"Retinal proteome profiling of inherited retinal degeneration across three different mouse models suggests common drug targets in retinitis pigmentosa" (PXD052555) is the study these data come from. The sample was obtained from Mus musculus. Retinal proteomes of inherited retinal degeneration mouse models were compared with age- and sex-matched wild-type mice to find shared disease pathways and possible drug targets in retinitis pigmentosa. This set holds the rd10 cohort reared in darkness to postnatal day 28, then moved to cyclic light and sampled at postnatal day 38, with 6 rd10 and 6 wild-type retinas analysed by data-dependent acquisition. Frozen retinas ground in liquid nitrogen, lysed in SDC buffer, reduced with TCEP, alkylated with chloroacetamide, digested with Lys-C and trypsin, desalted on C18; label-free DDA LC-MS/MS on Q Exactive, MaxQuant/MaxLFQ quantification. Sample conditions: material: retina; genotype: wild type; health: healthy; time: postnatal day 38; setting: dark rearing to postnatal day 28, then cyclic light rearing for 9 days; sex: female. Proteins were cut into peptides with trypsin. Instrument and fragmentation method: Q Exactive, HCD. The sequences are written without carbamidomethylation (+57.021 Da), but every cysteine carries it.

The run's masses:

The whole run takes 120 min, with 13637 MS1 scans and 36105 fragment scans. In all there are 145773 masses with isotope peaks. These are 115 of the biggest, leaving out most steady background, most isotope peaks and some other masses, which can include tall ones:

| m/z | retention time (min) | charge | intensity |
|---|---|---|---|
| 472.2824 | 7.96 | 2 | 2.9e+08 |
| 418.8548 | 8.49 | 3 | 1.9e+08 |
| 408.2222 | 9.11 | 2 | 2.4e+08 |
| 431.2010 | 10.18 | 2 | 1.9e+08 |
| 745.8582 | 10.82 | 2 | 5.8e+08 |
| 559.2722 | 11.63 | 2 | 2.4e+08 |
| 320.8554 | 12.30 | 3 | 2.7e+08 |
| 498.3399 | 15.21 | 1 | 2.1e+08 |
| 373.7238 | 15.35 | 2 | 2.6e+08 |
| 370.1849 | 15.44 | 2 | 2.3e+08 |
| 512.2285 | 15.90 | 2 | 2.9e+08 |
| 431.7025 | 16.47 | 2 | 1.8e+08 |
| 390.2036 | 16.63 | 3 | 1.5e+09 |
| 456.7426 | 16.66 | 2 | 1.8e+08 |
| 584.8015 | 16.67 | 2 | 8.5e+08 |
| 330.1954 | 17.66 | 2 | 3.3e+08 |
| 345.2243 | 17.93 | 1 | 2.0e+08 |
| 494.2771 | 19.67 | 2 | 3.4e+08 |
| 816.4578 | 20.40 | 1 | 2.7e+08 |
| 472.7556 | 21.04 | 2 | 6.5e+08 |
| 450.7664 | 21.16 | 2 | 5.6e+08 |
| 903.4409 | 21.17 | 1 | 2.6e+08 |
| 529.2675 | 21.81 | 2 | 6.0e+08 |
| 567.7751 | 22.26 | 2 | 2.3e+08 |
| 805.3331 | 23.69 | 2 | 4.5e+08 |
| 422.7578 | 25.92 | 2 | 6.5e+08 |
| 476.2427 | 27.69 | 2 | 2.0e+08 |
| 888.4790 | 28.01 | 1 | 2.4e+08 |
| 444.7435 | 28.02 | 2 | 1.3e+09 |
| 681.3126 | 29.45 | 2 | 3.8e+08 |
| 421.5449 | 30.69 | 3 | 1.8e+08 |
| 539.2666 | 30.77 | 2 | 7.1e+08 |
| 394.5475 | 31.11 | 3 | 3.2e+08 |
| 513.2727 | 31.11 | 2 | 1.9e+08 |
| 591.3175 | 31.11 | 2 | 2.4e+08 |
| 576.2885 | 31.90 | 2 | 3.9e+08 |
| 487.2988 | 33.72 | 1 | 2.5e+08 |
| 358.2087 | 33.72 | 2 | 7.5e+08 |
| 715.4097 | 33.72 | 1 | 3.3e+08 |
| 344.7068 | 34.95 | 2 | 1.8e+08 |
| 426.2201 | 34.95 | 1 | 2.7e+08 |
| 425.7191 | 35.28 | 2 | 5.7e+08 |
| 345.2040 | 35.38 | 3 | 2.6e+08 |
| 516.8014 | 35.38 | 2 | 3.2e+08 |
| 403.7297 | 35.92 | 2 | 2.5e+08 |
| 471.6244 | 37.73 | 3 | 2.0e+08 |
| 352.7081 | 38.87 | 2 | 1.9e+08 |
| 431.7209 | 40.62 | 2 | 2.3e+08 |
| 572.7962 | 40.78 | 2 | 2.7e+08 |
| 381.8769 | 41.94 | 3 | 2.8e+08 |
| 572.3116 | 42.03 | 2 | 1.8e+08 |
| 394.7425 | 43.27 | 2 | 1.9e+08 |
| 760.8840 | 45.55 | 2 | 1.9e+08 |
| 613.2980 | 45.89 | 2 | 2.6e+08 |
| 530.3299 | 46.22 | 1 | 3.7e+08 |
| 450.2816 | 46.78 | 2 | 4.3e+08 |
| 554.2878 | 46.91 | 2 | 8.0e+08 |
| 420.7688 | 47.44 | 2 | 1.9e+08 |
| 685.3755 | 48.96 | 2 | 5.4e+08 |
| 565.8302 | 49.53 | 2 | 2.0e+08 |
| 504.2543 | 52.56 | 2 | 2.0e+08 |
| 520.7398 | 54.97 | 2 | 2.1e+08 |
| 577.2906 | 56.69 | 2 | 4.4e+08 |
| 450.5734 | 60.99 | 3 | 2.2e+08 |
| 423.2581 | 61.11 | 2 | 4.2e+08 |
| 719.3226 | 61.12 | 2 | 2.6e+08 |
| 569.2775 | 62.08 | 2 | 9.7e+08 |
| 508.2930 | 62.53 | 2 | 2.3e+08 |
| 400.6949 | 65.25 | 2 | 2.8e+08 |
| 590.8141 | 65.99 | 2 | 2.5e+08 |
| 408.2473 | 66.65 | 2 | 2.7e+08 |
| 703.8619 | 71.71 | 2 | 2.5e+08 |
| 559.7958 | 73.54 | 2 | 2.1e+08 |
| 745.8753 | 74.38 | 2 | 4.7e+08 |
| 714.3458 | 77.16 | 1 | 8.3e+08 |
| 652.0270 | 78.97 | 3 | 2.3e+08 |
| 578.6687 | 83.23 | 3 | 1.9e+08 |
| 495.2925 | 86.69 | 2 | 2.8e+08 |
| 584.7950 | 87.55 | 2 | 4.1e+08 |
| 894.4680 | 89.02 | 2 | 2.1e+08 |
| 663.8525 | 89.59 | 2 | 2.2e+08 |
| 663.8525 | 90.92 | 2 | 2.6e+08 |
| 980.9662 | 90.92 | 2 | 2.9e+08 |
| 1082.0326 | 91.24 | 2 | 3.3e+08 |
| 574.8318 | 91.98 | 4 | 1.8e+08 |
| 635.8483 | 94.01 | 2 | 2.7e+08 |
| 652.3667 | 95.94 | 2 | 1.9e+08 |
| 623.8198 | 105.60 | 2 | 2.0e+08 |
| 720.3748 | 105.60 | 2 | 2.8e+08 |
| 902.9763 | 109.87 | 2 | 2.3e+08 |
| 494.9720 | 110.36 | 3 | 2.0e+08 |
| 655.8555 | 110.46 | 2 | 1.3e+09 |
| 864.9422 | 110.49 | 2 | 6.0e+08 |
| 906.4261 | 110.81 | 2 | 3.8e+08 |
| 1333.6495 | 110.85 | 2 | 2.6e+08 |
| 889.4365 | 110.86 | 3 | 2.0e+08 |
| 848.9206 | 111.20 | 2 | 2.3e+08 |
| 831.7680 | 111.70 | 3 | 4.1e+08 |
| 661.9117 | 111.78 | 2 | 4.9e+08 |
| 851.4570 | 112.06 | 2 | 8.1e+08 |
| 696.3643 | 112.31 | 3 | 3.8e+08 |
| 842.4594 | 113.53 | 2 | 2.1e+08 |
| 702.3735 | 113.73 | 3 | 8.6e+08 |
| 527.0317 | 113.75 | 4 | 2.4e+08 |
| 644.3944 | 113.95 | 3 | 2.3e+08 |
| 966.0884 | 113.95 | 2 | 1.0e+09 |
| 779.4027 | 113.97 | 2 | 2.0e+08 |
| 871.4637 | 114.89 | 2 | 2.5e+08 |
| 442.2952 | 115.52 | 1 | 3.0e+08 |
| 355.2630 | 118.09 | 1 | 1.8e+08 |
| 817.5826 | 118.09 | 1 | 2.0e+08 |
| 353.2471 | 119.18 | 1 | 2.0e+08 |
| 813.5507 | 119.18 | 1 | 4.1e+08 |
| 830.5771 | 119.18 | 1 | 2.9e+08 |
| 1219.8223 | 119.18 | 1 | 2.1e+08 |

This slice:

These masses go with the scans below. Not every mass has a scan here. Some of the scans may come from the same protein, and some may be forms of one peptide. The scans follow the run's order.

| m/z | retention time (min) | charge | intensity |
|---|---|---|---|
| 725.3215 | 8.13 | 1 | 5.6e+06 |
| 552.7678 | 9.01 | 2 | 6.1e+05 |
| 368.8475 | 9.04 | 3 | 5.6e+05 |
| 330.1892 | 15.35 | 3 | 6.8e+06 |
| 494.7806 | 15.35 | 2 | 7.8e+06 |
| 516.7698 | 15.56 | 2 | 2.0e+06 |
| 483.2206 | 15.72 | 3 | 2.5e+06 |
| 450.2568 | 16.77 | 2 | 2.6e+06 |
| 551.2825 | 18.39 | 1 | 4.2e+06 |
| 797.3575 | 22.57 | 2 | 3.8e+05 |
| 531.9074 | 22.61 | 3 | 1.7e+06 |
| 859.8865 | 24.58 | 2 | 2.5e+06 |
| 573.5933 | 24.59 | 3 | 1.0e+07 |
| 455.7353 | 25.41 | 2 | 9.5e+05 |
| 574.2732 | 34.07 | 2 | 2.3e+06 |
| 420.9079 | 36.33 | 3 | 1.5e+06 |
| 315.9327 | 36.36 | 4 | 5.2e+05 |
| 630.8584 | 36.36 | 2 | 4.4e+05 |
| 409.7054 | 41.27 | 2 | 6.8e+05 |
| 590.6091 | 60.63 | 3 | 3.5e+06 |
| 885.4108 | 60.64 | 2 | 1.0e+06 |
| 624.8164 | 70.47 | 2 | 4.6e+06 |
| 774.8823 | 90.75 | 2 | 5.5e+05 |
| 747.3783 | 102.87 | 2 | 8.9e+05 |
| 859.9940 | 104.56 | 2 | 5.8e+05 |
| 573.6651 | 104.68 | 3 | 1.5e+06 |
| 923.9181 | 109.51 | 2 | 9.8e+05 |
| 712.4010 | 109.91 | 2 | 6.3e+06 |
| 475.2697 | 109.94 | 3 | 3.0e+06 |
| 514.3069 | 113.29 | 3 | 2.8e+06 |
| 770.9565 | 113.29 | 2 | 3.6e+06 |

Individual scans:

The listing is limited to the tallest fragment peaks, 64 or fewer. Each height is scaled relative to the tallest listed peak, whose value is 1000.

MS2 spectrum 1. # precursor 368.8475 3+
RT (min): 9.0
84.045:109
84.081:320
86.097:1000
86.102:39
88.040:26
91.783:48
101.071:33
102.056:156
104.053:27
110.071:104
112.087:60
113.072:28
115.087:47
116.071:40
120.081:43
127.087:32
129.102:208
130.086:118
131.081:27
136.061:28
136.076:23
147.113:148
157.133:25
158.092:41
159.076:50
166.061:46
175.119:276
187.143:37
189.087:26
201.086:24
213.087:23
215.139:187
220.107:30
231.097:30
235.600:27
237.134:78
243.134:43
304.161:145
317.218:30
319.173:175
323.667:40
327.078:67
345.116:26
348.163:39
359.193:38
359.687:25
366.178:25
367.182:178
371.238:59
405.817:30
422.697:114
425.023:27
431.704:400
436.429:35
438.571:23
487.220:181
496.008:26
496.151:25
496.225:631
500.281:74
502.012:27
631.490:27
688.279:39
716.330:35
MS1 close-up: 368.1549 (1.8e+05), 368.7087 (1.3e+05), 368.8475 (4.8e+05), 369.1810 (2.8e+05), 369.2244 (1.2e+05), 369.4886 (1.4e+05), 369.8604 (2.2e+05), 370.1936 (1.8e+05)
Likeliest peptide: LEESGREER
Reliability: very strong, 99%
Protein: Kinesin-like protein KIF21A (Kif21a, Q9QXL2)
Peaks accounted for: Imm-L/I at 86.097, y8++ at 496.225, y7++ at 431.704, y1 at 175.119, a2 at 215.139, y8-H2O++ at 487.220, y6++ at 367.182, Imm-E at 102.056, y2 at 304.161, y7-H2O++ at 422.697, Imm-E-H2O at 84.045, Imm-R-NH3 at 112.087, b2 at 243.134, y1-NH3 at 158.092, y5++ at 323.667, y6-NH3 at 716.330

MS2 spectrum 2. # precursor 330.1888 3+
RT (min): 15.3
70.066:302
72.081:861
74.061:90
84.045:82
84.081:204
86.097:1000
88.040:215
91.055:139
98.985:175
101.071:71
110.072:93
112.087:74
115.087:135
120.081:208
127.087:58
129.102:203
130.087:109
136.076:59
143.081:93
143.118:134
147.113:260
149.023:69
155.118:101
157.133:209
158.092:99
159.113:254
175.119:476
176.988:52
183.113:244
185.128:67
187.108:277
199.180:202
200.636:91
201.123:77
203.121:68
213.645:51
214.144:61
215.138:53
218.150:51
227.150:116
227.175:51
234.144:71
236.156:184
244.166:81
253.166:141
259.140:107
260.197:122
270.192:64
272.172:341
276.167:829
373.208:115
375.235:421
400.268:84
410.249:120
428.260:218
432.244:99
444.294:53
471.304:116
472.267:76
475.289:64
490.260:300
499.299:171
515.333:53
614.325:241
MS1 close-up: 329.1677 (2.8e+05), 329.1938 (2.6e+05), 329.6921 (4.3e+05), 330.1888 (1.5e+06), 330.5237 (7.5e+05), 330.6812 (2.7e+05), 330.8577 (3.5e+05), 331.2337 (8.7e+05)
Likeliest peptide: LRGTADVTR
Reliability: very strong, 99%
Protein: Solute carrier family 2, facilitated glucose transporter member 1 (Slc2a1, P17809)
Peaks accounted for: Imm-L/I at 86.097, Imm-V at 72.081, y2 at 276.167, y1 at 175.119, y3 at 375.235, y4 at 490.260, int. VT-H2O at 183.113, b6 at 614.325, b4 at 428.260, Imm-D at 88.040, b5 at 499.299, b2-NH3 at 253.166, b4-H2O at 410.249, a5 at 471.304, y2-NH3 at 259.140, y1-NH3 at 158.092, Imm-T at 74.061, a4 at 400.268, int. VT at 201.123, Imm-R-NH3 at 112.087, b2 at 270.192, b2-NH3++ at 127.087

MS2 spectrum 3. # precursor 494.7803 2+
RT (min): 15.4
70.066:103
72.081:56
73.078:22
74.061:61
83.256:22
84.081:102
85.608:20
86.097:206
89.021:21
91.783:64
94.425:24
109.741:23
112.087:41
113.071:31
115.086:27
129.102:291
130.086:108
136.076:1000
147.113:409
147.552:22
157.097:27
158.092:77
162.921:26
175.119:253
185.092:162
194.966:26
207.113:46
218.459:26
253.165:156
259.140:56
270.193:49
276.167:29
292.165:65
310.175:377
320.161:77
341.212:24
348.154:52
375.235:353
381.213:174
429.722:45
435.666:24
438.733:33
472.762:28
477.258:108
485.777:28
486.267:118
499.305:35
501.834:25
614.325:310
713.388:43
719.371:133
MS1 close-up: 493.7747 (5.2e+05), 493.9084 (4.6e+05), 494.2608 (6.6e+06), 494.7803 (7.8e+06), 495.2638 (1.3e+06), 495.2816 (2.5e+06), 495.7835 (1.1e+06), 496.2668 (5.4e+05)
Same neutral mass as scan 2, at another charge and at about the same time. Recurring here: scan 2's b2, b5, b6, y1, y2 and y3.
Likeliest peptide: LRGTADVTR
Reliability: very strong, 99%
Protein: Solute carrier family 2, facilitated glucose transporter member 1 (Slc2a1, P17809)
Peaks accounted for: y3 at 375.235, b6 at 614.325, y1 at 175.119, Imm-L/I at 86.097, b2-NH3 at 253.165, y7 at 719.371, parent-NH3++ at 486.267, y1-NH3 at 158.092, Imm-T at 74.061, Imm-V at 72.081, y2-NH3 at 259.140, b2 at 270.193, y8-NH3++ at 429.722, b7 at 713.388, Imm-R-NH3 at 112.087, b5 at 499.305, y2 at 276.167, parent-H2O++ at 485.777

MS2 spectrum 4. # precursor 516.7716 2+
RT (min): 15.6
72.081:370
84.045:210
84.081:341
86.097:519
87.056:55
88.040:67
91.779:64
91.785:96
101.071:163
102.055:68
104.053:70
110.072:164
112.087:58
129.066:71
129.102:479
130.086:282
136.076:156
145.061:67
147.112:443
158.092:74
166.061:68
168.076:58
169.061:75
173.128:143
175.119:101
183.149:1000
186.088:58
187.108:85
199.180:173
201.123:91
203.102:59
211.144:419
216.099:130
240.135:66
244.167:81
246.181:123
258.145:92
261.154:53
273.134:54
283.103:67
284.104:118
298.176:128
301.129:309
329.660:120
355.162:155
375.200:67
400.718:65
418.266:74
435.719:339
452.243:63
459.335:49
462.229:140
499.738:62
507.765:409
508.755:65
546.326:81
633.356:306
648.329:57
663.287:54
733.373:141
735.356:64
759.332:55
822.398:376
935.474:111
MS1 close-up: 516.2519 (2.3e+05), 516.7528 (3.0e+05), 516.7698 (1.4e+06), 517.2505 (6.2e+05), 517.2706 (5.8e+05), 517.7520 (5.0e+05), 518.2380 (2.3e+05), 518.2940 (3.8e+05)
Likeliest peptide: QGDVSQATVK
Reliability: strong, 95%
Protein: FYVE and coiled-coil domain-containing protein 1 (Fyco1, Q8VDC1)
Peaks accounted for: y1-H2O at 129.102, y1 at 147.112, parent-H2O++ at 507.765, Imm-V at 72.081, Imm-K-NH3 at 84.081, y6 at 633.356, y1-NH3 at 130.086, Imm-Q-NH3 at 84.045, a1 at 101.071, y2 at 246.181, y5 at 546.326, b2-NH3 at 169.061, a2 at 158.092, y4 at 418.266, Imm-D at 88.040, b3-H2O at 283.103, b2 at 186.088, b2-H2O at 168.076
Probable second peptide in the scan: PLSSSVSNNK (2+), giving b2 at 211.144, y2 at 261.154, b3 at 298.176, y3 at 375.200, y4 at 462.229, y6 at 648.329, y8 at 822.398, y9 at 935.474

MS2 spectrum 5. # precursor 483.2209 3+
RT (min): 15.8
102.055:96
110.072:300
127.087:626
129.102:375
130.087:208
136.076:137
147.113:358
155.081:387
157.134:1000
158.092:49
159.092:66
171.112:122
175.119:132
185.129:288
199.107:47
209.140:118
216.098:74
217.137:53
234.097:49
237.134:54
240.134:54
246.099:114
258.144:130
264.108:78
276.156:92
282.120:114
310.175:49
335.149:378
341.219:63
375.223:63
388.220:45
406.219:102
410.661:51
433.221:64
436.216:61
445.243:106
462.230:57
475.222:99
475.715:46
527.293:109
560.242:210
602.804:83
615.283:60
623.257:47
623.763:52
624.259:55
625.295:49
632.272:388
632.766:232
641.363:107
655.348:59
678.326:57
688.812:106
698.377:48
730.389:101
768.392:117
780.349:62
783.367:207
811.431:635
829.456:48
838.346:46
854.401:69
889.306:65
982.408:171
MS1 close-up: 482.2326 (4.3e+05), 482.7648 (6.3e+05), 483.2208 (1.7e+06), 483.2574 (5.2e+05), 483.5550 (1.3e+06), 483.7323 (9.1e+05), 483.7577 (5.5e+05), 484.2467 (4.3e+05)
Likeliest peptide: ALGSHGSCSSEVEK
Reliability: very strong, 99%
Protein: V-type proton ATPase subunit G 1 (Atp6v1g1, Q9CR51)
Peaks accounted for: a2 at 157.134, y12++ at 632.272, y1-H2O at 129.102, y1 at 147.113, Imm-H at 110.072, b2 at 185.129, y10++ at 560.242, y1-NH3 at 130.087, y9 at 982.408, y2-H2O at 258.144, int. GSH at 282.120, y13++ at 688.812, Imm-E at 102.055, y2 at 276.156, int. GSH-H2O at 264.108, y3 at 375.223, y6 at 678.326, y12-NH3++ at 623.763, y12-H2O++ at 623.257, y7 at 838.346

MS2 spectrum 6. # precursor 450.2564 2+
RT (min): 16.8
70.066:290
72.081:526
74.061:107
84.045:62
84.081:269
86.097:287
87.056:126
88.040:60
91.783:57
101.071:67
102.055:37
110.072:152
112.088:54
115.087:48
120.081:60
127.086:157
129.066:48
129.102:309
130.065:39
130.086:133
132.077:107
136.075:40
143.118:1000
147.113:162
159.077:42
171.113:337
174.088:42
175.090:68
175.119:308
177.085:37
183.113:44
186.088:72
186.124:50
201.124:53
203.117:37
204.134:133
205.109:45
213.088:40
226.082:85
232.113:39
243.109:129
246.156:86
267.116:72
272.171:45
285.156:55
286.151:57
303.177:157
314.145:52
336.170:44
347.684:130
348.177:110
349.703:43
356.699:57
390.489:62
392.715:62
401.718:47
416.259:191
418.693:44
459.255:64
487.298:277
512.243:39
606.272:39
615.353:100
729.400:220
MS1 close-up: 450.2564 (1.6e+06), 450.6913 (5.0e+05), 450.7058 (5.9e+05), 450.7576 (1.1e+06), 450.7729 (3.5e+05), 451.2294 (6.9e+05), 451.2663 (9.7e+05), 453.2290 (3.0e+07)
Likeliest peptide: AVNQAIQR
Reliability: very strong, 99%
Protein: BBSome complex member BBS2 (Bbs2, Q9CWF6)
Peaks accounted for: a2 at 143.118, Imm-V at 72.081, b2 at 171.113, y1 at 175.119, Imm-L/I at 86.097, y4 at 487.298, y6 at 729.400, y3 at 416.259, y2 at 303.177, int. NQ at 243.109, Imm-N at 87.056, y5 at 615.353, Imm-Q at 101.071, Imm-Q-NH3 at 84.045, y2-NH3 at 286.151, b3 at 285.156, Imm-R-NH3 at 112.088, int. NQA at 314.145

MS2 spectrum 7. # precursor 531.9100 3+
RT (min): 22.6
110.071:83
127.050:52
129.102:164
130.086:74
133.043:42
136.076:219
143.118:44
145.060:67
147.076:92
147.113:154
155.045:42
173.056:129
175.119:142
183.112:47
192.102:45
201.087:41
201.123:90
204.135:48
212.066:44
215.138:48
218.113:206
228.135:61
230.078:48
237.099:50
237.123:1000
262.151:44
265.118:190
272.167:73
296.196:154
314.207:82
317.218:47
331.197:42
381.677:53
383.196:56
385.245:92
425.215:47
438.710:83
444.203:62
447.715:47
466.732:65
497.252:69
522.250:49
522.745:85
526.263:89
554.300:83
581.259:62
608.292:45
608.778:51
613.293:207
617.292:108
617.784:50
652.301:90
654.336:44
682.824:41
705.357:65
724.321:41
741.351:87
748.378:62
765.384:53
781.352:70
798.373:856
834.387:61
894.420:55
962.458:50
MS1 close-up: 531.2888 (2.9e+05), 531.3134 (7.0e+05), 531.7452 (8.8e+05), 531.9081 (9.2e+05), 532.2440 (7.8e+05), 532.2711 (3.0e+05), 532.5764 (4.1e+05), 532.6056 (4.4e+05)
Likeliest peptide: N(deam)GGNQEVEIAHCHK
Reliability: very strong, 98%
Protein: cAMP-dependent protein kinase type II-alpha regulatory subunit (Prkar2a, P12367)
Peaks accounted for: y1-H2O at 129.102, y1 at 147.113, b2 at 173.056, y10-NH3++ at 617.292, y5 at 652.301, y7-H2O++ at 438.710, Imm-H at 110.071, y1-NH3 at 130.086, y8++ at 497.252, a2 at 145.060, y3 at 444.203, y4 at 581.259, y6++ at 383.196, y7 at 894.420, y6 at 765.384, b3 at 230.078, y7++ at 447.715, b3-H2O at 212.066, b2-H2O at 155.045, Imm-C(cam) at 133.043, y11++ at 682.824

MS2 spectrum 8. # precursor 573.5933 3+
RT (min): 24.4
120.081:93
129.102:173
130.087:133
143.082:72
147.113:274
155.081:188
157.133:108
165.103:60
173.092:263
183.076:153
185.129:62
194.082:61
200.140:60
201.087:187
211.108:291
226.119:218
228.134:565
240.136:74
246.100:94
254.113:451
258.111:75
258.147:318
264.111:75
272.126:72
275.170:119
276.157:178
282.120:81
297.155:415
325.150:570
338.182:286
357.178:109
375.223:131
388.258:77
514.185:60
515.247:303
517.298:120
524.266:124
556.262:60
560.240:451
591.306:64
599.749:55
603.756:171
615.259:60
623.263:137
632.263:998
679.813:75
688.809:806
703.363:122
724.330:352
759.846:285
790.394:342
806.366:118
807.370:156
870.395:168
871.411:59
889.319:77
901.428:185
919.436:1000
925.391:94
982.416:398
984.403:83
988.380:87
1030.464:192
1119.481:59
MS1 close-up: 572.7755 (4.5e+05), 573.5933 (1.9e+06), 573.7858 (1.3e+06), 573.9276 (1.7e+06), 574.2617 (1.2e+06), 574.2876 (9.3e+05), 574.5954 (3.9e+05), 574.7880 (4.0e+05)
Compared with scan 5, this peptide measures about 271.12 Da heavier. Recurring here: scan 5's y1, y2, y3, y9, y10++, y12++ and y13++.
Likeliest peptide: EAAALGSHGSCSSEVEK
Reliability: very strong, 99%
Protein: V-type proton ATPase subunit G 1 (Atp6v1g1, Q9CR51)
Peaks accounted for: y12++ at 632.263, y13++ at 688.809, b4-H2O at 325.150, b3-H2O at 254.113, y10++ at 560.240, y9 at 982.416, y14++ at 724.330, y2-H2O at 258.147, y15++ at 759.846, y1 at 147.113, a2 at 173.092, b2 at 201.087, y2 at 276.157, y1-H2O at 129.102, y11++ at 603.756, b2-H2O at 183.076, y12-H2O++ at 623.263, y1-NH3 at 130.087, y3 at 375.223, int. AL-CO at 157.133, y8 at 925.391, int. GSH at 282.120, int. GSH-H2O at 264.111, y13-H2O++ at 679.813, b3 at 272.126, int. AA at 143.082, y5 at 591.306, int. AL at 185.129, y10 at 1119.481

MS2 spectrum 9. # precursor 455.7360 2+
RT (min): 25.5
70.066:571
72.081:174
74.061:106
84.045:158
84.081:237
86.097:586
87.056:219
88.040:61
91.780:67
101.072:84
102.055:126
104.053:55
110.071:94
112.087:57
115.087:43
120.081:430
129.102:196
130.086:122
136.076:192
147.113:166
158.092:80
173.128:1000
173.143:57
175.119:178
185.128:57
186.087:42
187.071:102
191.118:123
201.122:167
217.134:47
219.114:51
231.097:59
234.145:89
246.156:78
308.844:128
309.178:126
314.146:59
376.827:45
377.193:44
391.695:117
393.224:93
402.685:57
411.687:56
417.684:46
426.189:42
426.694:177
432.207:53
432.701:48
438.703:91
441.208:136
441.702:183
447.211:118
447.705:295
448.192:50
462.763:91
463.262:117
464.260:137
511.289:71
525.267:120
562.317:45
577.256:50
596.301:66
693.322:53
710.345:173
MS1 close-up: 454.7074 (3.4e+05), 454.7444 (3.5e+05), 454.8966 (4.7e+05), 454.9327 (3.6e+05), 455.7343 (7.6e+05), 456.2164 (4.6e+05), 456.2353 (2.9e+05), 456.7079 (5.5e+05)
Likeliest peptide: SLNAGAYSK
Reliability: very strong, 99%
Protein: Palmitoyl-protein thioesterase 1 (Ppt1, O88531)
Peaks accounted for: a2 at 173.128, Imm-L/I at 86.097, Imm-K-NH3 at 84.081, Imm-N at 87.056, y1-H2O at 129.102, Imm-Y at 136.076, y7 at 710.345, b2 at 201.122, y1 at 147.113, y1-NH3 at 130.086, y5 at 525.267, y2 at 234.145, y6 at 596.301, int. NAGA at 314.146, y7-NH3 at 693.322

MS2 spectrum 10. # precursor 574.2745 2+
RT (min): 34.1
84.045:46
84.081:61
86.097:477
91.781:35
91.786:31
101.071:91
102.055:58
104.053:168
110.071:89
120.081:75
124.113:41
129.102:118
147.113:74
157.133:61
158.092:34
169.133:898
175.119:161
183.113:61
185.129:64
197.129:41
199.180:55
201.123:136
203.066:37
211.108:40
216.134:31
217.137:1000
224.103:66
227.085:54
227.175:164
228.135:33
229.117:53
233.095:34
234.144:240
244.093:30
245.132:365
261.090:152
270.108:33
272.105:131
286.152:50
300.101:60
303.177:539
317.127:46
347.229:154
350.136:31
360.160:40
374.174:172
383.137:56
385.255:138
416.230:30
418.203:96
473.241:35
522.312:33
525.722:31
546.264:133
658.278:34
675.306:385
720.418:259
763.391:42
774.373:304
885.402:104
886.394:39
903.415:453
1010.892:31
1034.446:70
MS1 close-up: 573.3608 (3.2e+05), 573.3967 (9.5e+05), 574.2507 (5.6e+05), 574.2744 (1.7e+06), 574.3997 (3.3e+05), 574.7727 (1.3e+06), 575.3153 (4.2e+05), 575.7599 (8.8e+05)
Likeliest peptide: LMEVEQDQR
Reliability: very strong, 99%
Protein: CaM kinase-like vesicle-associated protein (Camkv, Q3UHL1)
Peaks accounted for: a2 at 217.137, y2 at 303.177, Imm-L/I at 86.097, y7 at 903.415, y5 at 675.306, b2 at 245.132, y6 at 774.373, b3 at 374.174, Imm-M at 104.053, y1 at 175.119, int. ME at 261.090, int. EV-CO at 201.123, y4 at 546.264, y7-H2O at 885.402, y3 at 418.203, Imm-Q at 101.071, y8 at 1034.446, Imm-E at 102.055, int. EV at 229.117, y2-NH3 at 286.152, Imm-E-H2O at 84.045, int. EV-H2O at 211.108, int. MEV at 360.160, y7-NH3 at 886.394, b4 at 473.241, y5-NH3 at 658.278, y1-NH3 at 158.092, int. ME-CO at 233.095, int. QD at 244.093

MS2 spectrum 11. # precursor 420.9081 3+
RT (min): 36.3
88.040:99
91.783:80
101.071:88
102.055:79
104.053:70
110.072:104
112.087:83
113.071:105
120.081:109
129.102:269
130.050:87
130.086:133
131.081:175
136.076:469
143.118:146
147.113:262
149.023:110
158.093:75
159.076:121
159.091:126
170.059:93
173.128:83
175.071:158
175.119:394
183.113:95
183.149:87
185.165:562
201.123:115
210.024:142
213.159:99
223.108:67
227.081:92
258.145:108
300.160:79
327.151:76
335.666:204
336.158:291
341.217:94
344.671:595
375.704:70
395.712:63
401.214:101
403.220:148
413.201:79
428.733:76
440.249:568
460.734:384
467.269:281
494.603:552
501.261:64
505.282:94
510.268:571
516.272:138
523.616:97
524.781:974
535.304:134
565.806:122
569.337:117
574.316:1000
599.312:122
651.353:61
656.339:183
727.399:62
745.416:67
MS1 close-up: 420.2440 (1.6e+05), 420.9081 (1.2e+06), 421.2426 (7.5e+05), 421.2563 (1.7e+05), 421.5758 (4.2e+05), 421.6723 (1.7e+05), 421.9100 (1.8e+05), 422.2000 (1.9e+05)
Likeliest peptide: LVDRLETMRK
Reliability: very strong, 99%
Protein: Rabphilin-3A (Rph3a, P47708)
Peaks accounted for: y9++ at 574.316, y8++ at 524.781, a2 at 185.165, y7++ at 467.269, y1-H2O at 129.102, y1 at 147.113, y8-NH3++ at 516.272, y4 at 535.304, y1-NH3 at 130.086, y9-NH3++ at 565.806, b2 at 213.159, Imm-D at 88.040, Imm-R-NH3 at 112.087, Imm-E at 102.055, Imm-M at 104.053

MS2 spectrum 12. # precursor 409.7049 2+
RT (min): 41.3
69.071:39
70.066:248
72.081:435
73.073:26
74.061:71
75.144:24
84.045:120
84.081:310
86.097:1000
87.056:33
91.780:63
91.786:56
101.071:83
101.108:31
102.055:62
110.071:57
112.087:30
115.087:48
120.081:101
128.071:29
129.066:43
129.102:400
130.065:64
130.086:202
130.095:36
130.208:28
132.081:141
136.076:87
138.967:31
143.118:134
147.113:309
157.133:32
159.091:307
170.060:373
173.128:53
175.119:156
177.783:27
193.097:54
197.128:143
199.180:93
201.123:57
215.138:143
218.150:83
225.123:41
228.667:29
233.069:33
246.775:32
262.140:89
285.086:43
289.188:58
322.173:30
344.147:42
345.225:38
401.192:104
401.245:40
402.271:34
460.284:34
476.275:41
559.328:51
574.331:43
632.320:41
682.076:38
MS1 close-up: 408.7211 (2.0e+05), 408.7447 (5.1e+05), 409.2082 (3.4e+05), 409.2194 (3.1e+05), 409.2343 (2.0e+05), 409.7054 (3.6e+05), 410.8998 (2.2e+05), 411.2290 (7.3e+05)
Likeliest peptide: WDDLAAK
Reliability: very strong, 99%
Protein: Ribosomal protein S6 kinase alpha-5 (Rps6ka5, Q8C050)
Peaks accounted for: Imm-L/I at 86.097, y1-H2O at 129.102, Imm-K-NH3 at 84.081, y1 at 147.113, Imm-W at 159.091, y1-NH3 at 130.086, parent-NH3++ at 401.192, y2 at 218.150, y3 at 289.188, y2-NH3 at 201.123, int. DDL at 344.147, y6 at 632.320, y4 at 402.271, Imm-K at 101.108

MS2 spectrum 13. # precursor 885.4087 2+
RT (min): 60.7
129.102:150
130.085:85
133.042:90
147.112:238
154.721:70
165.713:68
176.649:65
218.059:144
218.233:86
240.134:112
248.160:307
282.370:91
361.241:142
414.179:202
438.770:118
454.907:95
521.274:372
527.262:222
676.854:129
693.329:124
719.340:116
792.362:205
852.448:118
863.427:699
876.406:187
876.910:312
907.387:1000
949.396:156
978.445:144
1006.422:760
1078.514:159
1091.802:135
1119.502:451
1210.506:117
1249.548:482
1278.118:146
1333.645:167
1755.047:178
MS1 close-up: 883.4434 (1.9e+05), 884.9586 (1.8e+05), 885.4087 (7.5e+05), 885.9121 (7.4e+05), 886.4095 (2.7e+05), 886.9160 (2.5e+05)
Likeliest peptide: GSSQREFN(deam)GLGDCLTK
Reliability: strong, 90%
Protein: ADP/ATP translocase 1 (Slc25a4, P48962)
Peaks accounted for: b8 at 907.387, y8 at 863.427, b12 at 1249.548, y4 at 521.274, parent-H2O++ isotope at 876.910, y2 at 248.160, y1 at 147.112, b7 at 792.362, parent-H2O++ at 876.406, y1-H2O at 129.102, y9 at 978.445, y3 at 361.241, y6 at 693.329, Imm-C(cam) at 133.042, y1-NH3 at 130.085

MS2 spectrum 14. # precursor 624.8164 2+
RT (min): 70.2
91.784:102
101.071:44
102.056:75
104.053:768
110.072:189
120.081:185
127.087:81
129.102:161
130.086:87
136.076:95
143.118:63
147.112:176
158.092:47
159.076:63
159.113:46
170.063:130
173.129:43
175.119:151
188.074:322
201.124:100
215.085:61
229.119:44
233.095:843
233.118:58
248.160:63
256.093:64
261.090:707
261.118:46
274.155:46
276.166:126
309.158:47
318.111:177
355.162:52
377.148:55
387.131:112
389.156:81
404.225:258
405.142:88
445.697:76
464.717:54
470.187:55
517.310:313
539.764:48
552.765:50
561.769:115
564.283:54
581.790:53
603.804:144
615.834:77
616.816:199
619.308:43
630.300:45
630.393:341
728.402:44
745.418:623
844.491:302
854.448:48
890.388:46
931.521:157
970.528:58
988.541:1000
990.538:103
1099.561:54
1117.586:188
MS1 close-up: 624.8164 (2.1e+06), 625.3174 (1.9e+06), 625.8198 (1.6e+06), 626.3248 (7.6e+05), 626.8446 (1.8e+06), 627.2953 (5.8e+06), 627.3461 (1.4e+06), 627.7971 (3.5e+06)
Likeliest peptide: MEGSVDLLQTR
Reliability: very strong, 99%
Protein: Cyclic nucleotide-gated channel alpha-1 (Cnga1, P29974)
Peaks accounted for: y9 at 988.541, a2 at 233.095, Imm-M at 104.053, b2 at 261.090, y6 at 745.418, y5 at 630.393, y4 at 517.310, y7 at 844.491, y3 at 404.225, y10 at 1117.586, b3 at 318.111, y8 at 931.521, y1 at 175.119, y2 at 276.166, b4-H2O at 387.131, int. DL-CO at 201.124, b4 at 405.142, Imm-E at 102.056, y9-H2O at 970.528, a4 at 377.148, y1-NH3 at 158.092, Imm-Q at 101.071, int. DL at 229.119

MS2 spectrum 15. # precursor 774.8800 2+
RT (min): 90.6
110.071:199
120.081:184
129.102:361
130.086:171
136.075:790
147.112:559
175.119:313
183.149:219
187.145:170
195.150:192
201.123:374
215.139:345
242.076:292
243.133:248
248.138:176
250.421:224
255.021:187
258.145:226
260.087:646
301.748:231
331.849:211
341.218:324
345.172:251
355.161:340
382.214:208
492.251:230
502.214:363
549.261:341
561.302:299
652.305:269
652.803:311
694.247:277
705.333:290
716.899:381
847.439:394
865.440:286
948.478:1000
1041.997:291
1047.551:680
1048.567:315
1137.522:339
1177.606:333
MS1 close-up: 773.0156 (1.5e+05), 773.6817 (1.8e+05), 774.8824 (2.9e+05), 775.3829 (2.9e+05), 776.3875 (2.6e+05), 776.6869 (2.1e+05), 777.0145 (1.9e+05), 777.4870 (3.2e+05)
Likeliest peptide: DGSLEVTGQLGDVMK
Reliability: very strong, 99%
Protein: Lon protease homolog, mitochondrial (Lonp1, Q8CGK3)
Peaks accounted for: y9 at 948.478, y10 at 1047.551, b3 at 260.087, y1 at 147.112, y8 at 847.439, b5 at 502.214, y1-H2O at 129.102, y5 at 549.261, b4-H2O at 355.161, b3-H2O at 242.076, y4 at 492.251, int. GSL at 258.145, y1-NH3 at 130.086

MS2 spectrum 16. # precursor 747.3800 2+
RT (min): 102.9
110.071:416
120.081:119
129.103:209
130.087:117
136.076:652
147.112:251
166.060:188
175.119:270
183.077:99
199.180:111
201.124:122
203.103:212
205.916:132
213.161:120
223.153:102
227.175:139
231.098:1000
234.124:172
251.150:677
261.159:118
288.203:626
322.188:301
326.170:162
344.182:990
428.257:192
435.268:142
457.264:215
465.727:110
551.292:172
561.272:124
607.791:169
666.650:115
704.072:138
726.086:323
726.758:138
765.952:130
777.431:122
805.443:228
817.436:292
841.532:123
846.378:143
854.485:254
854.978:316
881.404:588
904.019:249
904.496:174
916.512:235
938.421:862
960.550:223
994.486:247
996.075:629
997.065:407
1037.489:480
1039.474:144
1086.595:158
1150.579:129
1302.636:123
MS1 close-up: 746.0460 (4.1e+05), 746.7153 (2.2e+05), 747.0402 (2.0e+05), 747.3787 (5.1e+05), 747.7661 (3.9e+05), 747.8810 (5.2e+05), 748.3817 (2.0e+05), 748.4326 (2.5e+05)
Likeliest peptide: TELLVGSEDFDIR
Reliability: very strong, 99%
Protein: BBSome complex member BBS2 (Bbs2, Q9CWF6)
Peaks accounted for: b2 at 231.098, b3 at 344.182, y8 at 938.421, y2 at 288.203, y7 at 881.404, y9 at 1037.489, y1 at 175.119, b4 at 457.264, a2 at 203.103, b3-H2O at 326.170, y10 at 1150.579, Imm-F at 120.081

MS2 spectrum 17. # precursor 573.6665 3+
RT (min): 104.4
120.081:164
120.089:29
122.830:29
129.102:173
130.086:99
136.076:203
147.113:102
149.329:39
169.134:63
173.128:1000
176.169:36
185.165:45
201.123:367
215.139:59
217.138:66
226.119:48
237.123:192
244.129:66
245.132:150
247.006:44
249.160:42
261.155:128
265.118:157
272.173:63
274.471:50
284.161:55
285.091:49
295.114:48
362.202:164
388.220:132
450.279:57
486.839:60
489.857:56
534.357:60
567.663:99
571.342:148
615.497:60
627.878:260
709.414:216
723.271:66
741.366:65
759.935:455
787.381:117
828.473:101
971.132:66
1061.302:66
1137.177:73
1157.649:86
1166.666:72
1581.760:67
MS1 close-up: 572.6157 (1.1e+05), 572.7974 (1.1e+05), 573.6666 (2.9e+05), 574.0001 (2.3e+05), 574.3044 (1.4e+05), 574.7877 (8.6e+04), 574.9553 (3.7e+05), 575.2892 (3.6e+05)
Likeliest peptide: SLTYLSILRNPVTNK
Reliability: very strong, 99%
Protein: U2 small nuclear ribonucleoprotein A' (Snrpa1, P57784)
Peaks accounted for: a2 at 173.128, y13++ at 759.935, b2 at 201.123, y11++ at 627.878, y12++ at 709.414, Imm-Y at 136.076, int. TY-CO at 237.123, y1-H2O at 129.102, y3 at 362.202, int. TY at 265.118, y10++ at 571.342, y2 at 261.155, y1 at 147.113, y7 at 828.473, parent-H2O+++ at 567.663, y1-NH3 at 130.086, y2-NH3 at 244.129, int. LT at 215.139, b3-H2O at 284.161

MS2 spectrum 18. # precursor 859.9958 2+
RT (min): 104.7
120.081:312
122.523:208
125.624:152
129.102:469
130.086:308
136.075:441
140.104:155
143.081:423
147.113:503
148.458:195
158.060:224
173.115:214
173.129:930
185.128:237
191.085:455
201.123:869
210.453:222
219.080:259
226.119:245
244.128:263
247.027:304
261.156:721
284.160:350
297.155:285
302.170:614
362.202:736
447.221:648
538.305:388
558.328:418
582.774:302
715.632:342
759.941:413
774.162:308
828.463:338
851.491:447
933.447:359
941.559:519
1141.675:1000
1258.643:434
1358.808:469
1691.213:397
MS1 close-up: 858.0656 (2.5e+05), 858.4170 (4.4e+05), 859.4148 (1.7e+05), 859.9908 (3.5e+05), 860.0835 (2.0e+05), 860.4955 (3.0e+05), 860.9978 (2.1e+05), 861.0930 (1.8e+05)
The same neutral mass as scan 17, at another charge and at about the same time. The peaks in common include that scan's b2, y1, y2, y3, y7 and y13++.
Likeliest peptide: SLTYLSILRNPVTNK
Reliability: very strong, 99%
Protein: U2 small nuclear ribonucleoprotein A' (Snrpa1, P57784)
Peaks accounted for: y10 at 1141.675, a2 at 173.129, b2 at 201.123, y3 at 362.202, y2 at 261.156, b4-H2O at 447.221, b3 at 302.170, y8 at 941.559, y1 at 147.113, y1-H2O at 129.102, parent-NH3++ at 851.491, Imm-Y at 136.075, y5 at 558.328, y13++ at 759.941, b3-H2O at 284.160, y7 at 828.463, y1-NH3 at 130.086, y2-NH3 at 244.128

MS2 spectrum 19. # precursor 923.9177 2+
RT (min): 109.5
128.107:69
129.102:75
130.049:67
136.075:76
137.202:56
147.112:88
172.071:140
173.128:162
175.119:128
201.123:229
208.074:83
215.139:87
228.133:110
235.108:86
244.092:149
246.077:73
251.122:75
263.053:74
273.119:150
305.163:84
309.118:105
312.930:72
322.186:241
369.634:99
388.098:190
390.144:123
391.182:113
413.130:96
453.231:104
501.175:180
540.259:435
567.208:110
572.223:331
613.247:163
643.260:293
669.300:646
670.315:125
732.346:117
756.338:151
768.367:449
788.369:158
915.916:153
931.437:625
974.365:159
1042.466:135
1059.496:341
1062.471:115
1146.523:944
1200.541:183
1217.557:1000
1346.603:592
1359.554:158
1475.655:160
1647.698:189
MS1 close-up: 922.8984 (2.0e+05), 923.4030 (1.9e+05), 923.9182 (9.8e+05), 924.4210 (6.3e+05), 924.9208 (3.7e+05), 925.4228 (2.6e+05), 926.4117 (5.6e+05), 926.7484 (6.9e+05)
Likeliest peptide: VTGNEEASQYVESMFR
Reliability: very strong, 99%
Protein: Guanylyl cyclase-activating protein 2 (Guca1b, Q8VBV8)
Peaks accounted for: y10 at 1217.557, y9 at 1146.523, y5 at 669.300, y7 at 931.437, y11 at 1346.603, y6 at 768.367, y4 at 540.259, y8 at 1059.496, y2 at 322.186, b2 at 201.123, y10-NH3 at 1200.541, b6-NH3 at 613.247, a2 at 173.128, y12 at 1475.655, int. TGN at 273.119, int. NE at 244.092, int. GN at 172.071, y8-NH3 at 1042.466, y1 at 175.119, y3 at 453.231, y2-NH3 at 305.163, Imm-Y at 136.075

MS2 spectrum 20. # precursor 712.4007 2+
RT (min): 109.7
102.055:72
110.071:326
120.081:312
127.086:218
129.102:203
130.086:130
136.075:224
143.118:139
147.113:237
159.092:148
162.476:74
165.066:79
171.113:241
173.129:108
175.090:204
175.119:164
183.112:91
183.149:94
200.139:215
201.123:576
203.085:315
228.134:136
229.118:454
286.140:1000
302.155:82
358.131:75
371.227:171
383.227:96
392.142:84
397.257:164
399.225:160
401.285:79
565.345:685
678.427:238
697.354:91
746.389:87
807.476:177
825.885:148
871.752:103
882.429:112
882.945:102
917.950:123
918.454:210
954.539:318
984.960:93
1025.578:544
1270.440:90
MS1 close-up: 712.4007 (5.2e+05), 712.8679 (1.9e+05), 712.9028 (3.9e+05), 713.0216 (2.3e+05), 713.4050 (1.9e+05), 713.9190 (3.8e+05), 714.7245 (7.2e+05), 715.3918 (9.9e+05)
Likeliest peptide: DLGLAFEIPAHIK
Reliability: very strong, 99%
Protein: ATP-dependent RNA helicase DDX1 (Ddx1, Q91VR5)
Peaks accounted for: b3 at 286.140, y5 at 565.345, a2 at 201.123, y9 at 1025.578, b2 at 229.118, Imm-H at 110.071, y8 at 954.539, Imm-F at 120.081, int. LG at 171.113, y6 at 678.427, y1 at 147.113, y1-H2O at 129.102, y7 at 807.476, a4 at 371.227, y3 at 397.257, b4 at 399.225, int. LG-CO at 143.118, y1-NH3 at 130.086, Imm-E at 102.055

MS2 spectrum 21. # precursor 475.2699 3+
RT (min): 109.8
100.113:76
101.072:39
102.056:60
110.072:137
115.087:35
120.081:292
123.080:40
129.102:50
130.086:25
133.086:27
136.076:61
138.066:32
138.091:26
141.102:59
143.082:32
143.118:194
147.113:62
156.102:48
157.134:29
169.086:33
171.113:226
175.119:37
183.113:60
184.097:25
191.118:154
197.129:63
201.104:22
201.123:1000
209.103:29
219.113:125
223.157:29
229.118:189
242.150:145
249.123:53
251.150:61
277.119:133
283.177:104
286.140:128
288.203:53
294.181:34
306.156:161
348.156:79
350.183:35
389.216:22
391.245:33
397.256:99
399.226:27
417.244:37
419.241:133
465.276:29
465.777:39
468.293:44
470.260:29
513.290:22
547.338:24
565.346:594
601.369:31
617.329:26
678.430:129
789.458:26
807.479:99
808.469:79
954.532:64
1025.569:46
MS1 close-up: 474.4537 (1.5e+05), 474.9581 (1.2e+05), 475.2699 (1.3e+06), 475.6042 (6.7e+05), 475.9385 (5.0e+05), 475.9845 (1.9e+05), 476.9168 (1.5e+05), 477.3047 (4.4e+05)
Same neutral mass as scan 20, in a different charge state and at about the same time. The peaks in common include that scan's b4, y1, y3, y5, y6, y7, y8 and y9.
Likeliest peptide: DLGLAFEIPAHIK
Reliability: very strong, 99%
Protein: ATP-dependent RNA helicase DDX1 (Ddx1, Q91VR5)
Peaks accounted for: a2 at 201.123, y5 at 565.346, Imm-F at 120.081, int. LG at 171.113, int. LG-CO at 143.118, b2 at 229.118, int. PAH at 306.156, int. AF-CO at 191.118, int. GLA at 242.150, Imm-H at 110.072, int. IPAH at 419.241, int. FE at 277.119, y6 at 678.430, b3 at 286.140, int. AF at 219.113, y5++ at 283.177, y7 at 807.479, y3 at 397.256, int. AFE at 348.156, y8 at 954.532, y1 at 147.113, int. HI at 251.150, Imm-E at 102.056, int. FE-CO at 249.123, y1-H2O at 129.102, y9 at 1025.569, y4 at 468.293, int. HI-CO at 223.157, int. AH at 209.103, b5 at 470.260, b4 at 399.226, b6 at 617.329, y7-H2O at 789.458, y1-NH3 at 130.086, y9++ at 513.290, int. GLAF at 389.216

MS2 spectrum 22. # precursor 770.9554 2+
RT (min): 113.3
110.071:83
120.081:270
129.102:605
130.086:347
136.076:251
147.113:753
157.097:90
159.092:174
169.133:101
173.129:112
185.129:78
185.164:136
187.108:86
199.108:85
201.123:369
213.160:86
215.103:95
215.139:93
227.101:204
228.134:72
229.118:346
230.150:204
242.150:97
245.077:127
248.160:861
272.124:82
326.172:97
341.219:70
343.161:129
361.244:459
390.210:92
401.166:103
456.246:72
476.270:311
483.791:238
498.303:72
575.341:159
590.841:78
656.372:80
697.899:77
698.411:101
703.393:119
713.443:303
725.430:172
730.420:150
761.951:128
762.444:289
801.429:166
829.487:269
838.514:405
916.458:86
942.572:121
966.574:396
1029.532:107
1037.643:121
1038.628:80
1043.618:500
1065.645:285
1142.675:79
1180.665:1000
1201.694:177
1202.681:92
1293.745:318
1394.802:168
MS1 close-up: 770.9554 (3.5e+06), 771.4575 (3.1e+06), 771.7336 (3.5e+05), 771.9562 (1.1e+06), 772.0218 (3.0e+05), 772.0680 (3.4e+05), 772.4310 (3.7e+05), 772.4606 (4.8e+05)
Likeliest peptide: DLLRNLLQVDLTK
Reliability: very strong, 99%
Protein: cAMP-dependent protein kinase catalytic subunit alpha (Prkaca, P05132) (or a close relative)
Peaks accounted for: b10 at 1180.665, y2 at 248.160, y1 at 147.113, y1-H2O at 129.102, y9 at 1043.618, y3 at 361.244, b7 at 838.514, b8 at 966.574, a2 at 201.123, y1-NH3 at 130.086, b2 at 229.118, b11 at 1293.745, y4 at 476.270, y12++ at 713.443, parent-NH3++ at 762.444, b9 at 1065.645, b8++ at 483.791, y2-H2O at 230.150, b6 at 725.430, b12 at 1394.802, y5 at 575.341, int. QVD at 343.161, parent-H2O++ at 761.951, a9 at 1037.643, y6 at 703.393, int. LQ at 242.150, int. VD at 215.103, int. LT at 215.139, int. VD-CO at 187.108, b10++ at 590.841, b12++ at 697.899, b4 at 498.303, int. LQVD at 456.246, int. NL at 228.134, int. NLL at 341.219

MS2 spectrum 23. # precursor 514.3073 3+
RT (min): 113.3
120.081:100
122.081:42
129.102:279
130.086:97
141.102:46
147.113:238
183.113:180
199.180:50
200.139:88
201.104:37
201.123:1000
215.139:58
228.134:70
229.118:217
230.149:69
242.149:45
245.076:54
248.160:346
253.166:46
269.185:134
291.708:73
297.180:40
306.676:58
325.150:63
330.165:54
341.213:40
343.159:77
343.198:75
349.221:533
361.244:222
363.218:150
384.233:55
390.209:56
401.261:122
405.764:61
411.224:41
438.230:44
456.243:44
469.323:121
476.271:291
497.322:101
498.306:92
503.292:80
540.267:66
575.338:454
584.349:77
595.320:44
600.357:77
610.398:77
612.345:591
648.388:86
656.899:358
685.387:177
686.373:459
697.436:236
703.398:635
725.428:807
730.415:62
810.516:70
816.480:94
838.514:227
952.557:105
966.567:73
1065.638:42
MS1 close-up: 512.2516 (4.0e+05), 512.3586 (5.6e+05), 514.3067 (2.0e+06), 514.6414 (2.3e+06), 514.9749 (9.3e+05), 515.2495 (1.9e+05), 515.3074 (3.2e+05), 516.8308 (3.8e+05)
Same neutral mass as scan 22, at another charge and at about the same time. The peaks in common include scan 22's b8, b9, y1, y2, y3, y4, y5 and y6.
Likeliest peptide: DLLRNLLQVDLTK
Reliability: very strong, 99%
Protein: cAMP-dependent protein kinase catalytic subunit alpha (Prkaca, P05132) (or a close relative)
Peaks accounted for: a2 at 201.123, b6 at 725.428, y6 at 703.398, b5 at 612.345, y6-NH3 at 686.373, y5 at 575.338, y11++ at 656.899, y2 at 248.160, y4 at 476.271, y1-H2O at 129.102, y1 at 147.113, a6 at 697.436, b7 at 838.514, y3 at 361.244, b2 at 229.118, y6-H2O at 685.387, b6++ at 363.218, int. LLRN at 497.322, y1-NH3 at 130.086, y7 at 816.480, b4 at 498.306, int. NL-CO at 200.139, y11-NH3++ at 648.388, y10++ at 600.357, a5 at 584.349, int. QVD at 343.159, y6-H2O++ at 343.198, b8 at 966.567, int. NL at 228.134, a7 at 810.516, y2-H2O at 230.149, b5++ at 306.676, int. LT at 215.139, int. LRN at 384.233, int. DLT at 330.165, int. LQ at 242.149, b5-NH3 at 595.320, int. LQVD at 456.243, b9 at 1065.638

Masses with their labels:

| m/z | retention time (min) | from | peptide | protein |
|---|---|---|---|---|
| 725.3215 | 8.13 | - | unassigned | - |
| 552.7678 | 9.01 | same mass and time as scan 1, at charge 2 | LEESGREER | Kif21a |
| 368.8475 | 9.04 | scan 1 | LEESGREER | Kif21a |
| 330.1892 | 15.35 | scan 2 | LRGTADVTR | Slc2a1 |
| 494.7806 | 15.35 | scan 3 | LRGTADVTR | Slc2a1 |
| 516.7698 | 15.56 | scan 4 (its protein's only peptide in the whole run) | QGDVSQATVK | Fyco1 (rests on one peptide) |
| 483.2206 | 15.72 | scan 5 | ALGSHGSCSSEVEK | Atp6v1g1 |
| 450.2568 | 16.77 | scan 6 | AVNQAIQR | Bbs2 |
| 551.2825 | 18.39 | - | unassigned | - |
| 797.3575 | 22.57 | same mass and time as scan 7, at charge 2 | N(deam)GGNQEVEIAHCHK | Prkar2a |
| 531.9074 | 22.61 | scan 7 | N(deam)GGNQEVEIAHCHK | Prkar2a |
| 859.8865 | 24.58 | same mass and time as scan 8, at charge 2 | EAAALGSHGSCSSEVEK | Atp6v1g1 |
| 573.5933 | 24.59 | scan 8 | EAAALGSHGSCSSEVEK | Atp6v1g1 |
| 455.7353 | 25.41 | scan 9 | SLNAGAYSK | Ppt1 |
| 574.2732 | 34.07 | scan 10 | LMEVEQDQR | Camkv |
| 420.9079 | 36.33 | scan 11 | LVDRLETMRK | Rph3a |
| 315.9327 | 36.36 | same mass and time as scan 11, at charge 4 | LVDRLETMRK | Rph3a |
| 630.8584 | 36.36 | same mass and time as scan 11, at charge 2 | LVDRLETMRK | Rph3a |
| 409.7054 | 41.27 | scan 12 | WDDLAAK | Rps6ka5 |
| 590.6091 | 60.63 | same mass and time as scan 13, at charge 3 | GSSQREFN(deam)GLGDCLTK | Slc25a4 |
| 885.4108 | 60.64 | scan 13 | GSSQREFN(deam)GLGDCLTK | Slc25a4 |
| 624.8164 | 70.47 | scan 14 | MEGSVDLLQTR | Cnga1 |
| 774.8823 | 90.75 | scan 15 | DGSLEVTGQLGDVMK | Lonp1 |
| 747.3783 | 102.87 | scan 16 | TELLVGSEDFDIR | Bbs2 |
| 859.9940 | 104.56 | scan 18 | SLTYLSILRNPVTNK | Snrpa1 |
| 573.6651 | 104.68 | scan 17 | SLTYLSILRNPVTNK | Snrpa1 |
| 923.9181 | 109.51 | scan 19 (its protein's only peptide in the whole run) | VTGNEEASQYVESMFR | Guca1b (rests on one peptide) |
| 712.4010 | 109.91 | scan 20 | DLGLAFEIPAHIK | Ddx1 |
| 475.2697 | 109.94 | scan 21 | DLGLAFEIPAHIK | Ddx1 |
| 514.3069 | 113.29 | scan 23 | DLLRNLLQVDLTK | Prkaca (or a close relative) |
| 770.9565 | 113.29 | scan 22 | DLLRNLLQVDLTK | Prkaca (or a close relative) |

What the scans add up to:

- Scans 5 and 8: 2 peptides of V-type proton ATPase subunit G 1 (Atp6v1g1, Q9CR51). These scans cover residues 59-75 of its 118 residues.
- Scans 6 and 16: 2 peptides of BBSome complex member BBS2 (Bbs2, Q9CWF6). These scans cover residues 177-189 and 674-681 of its 721 residues.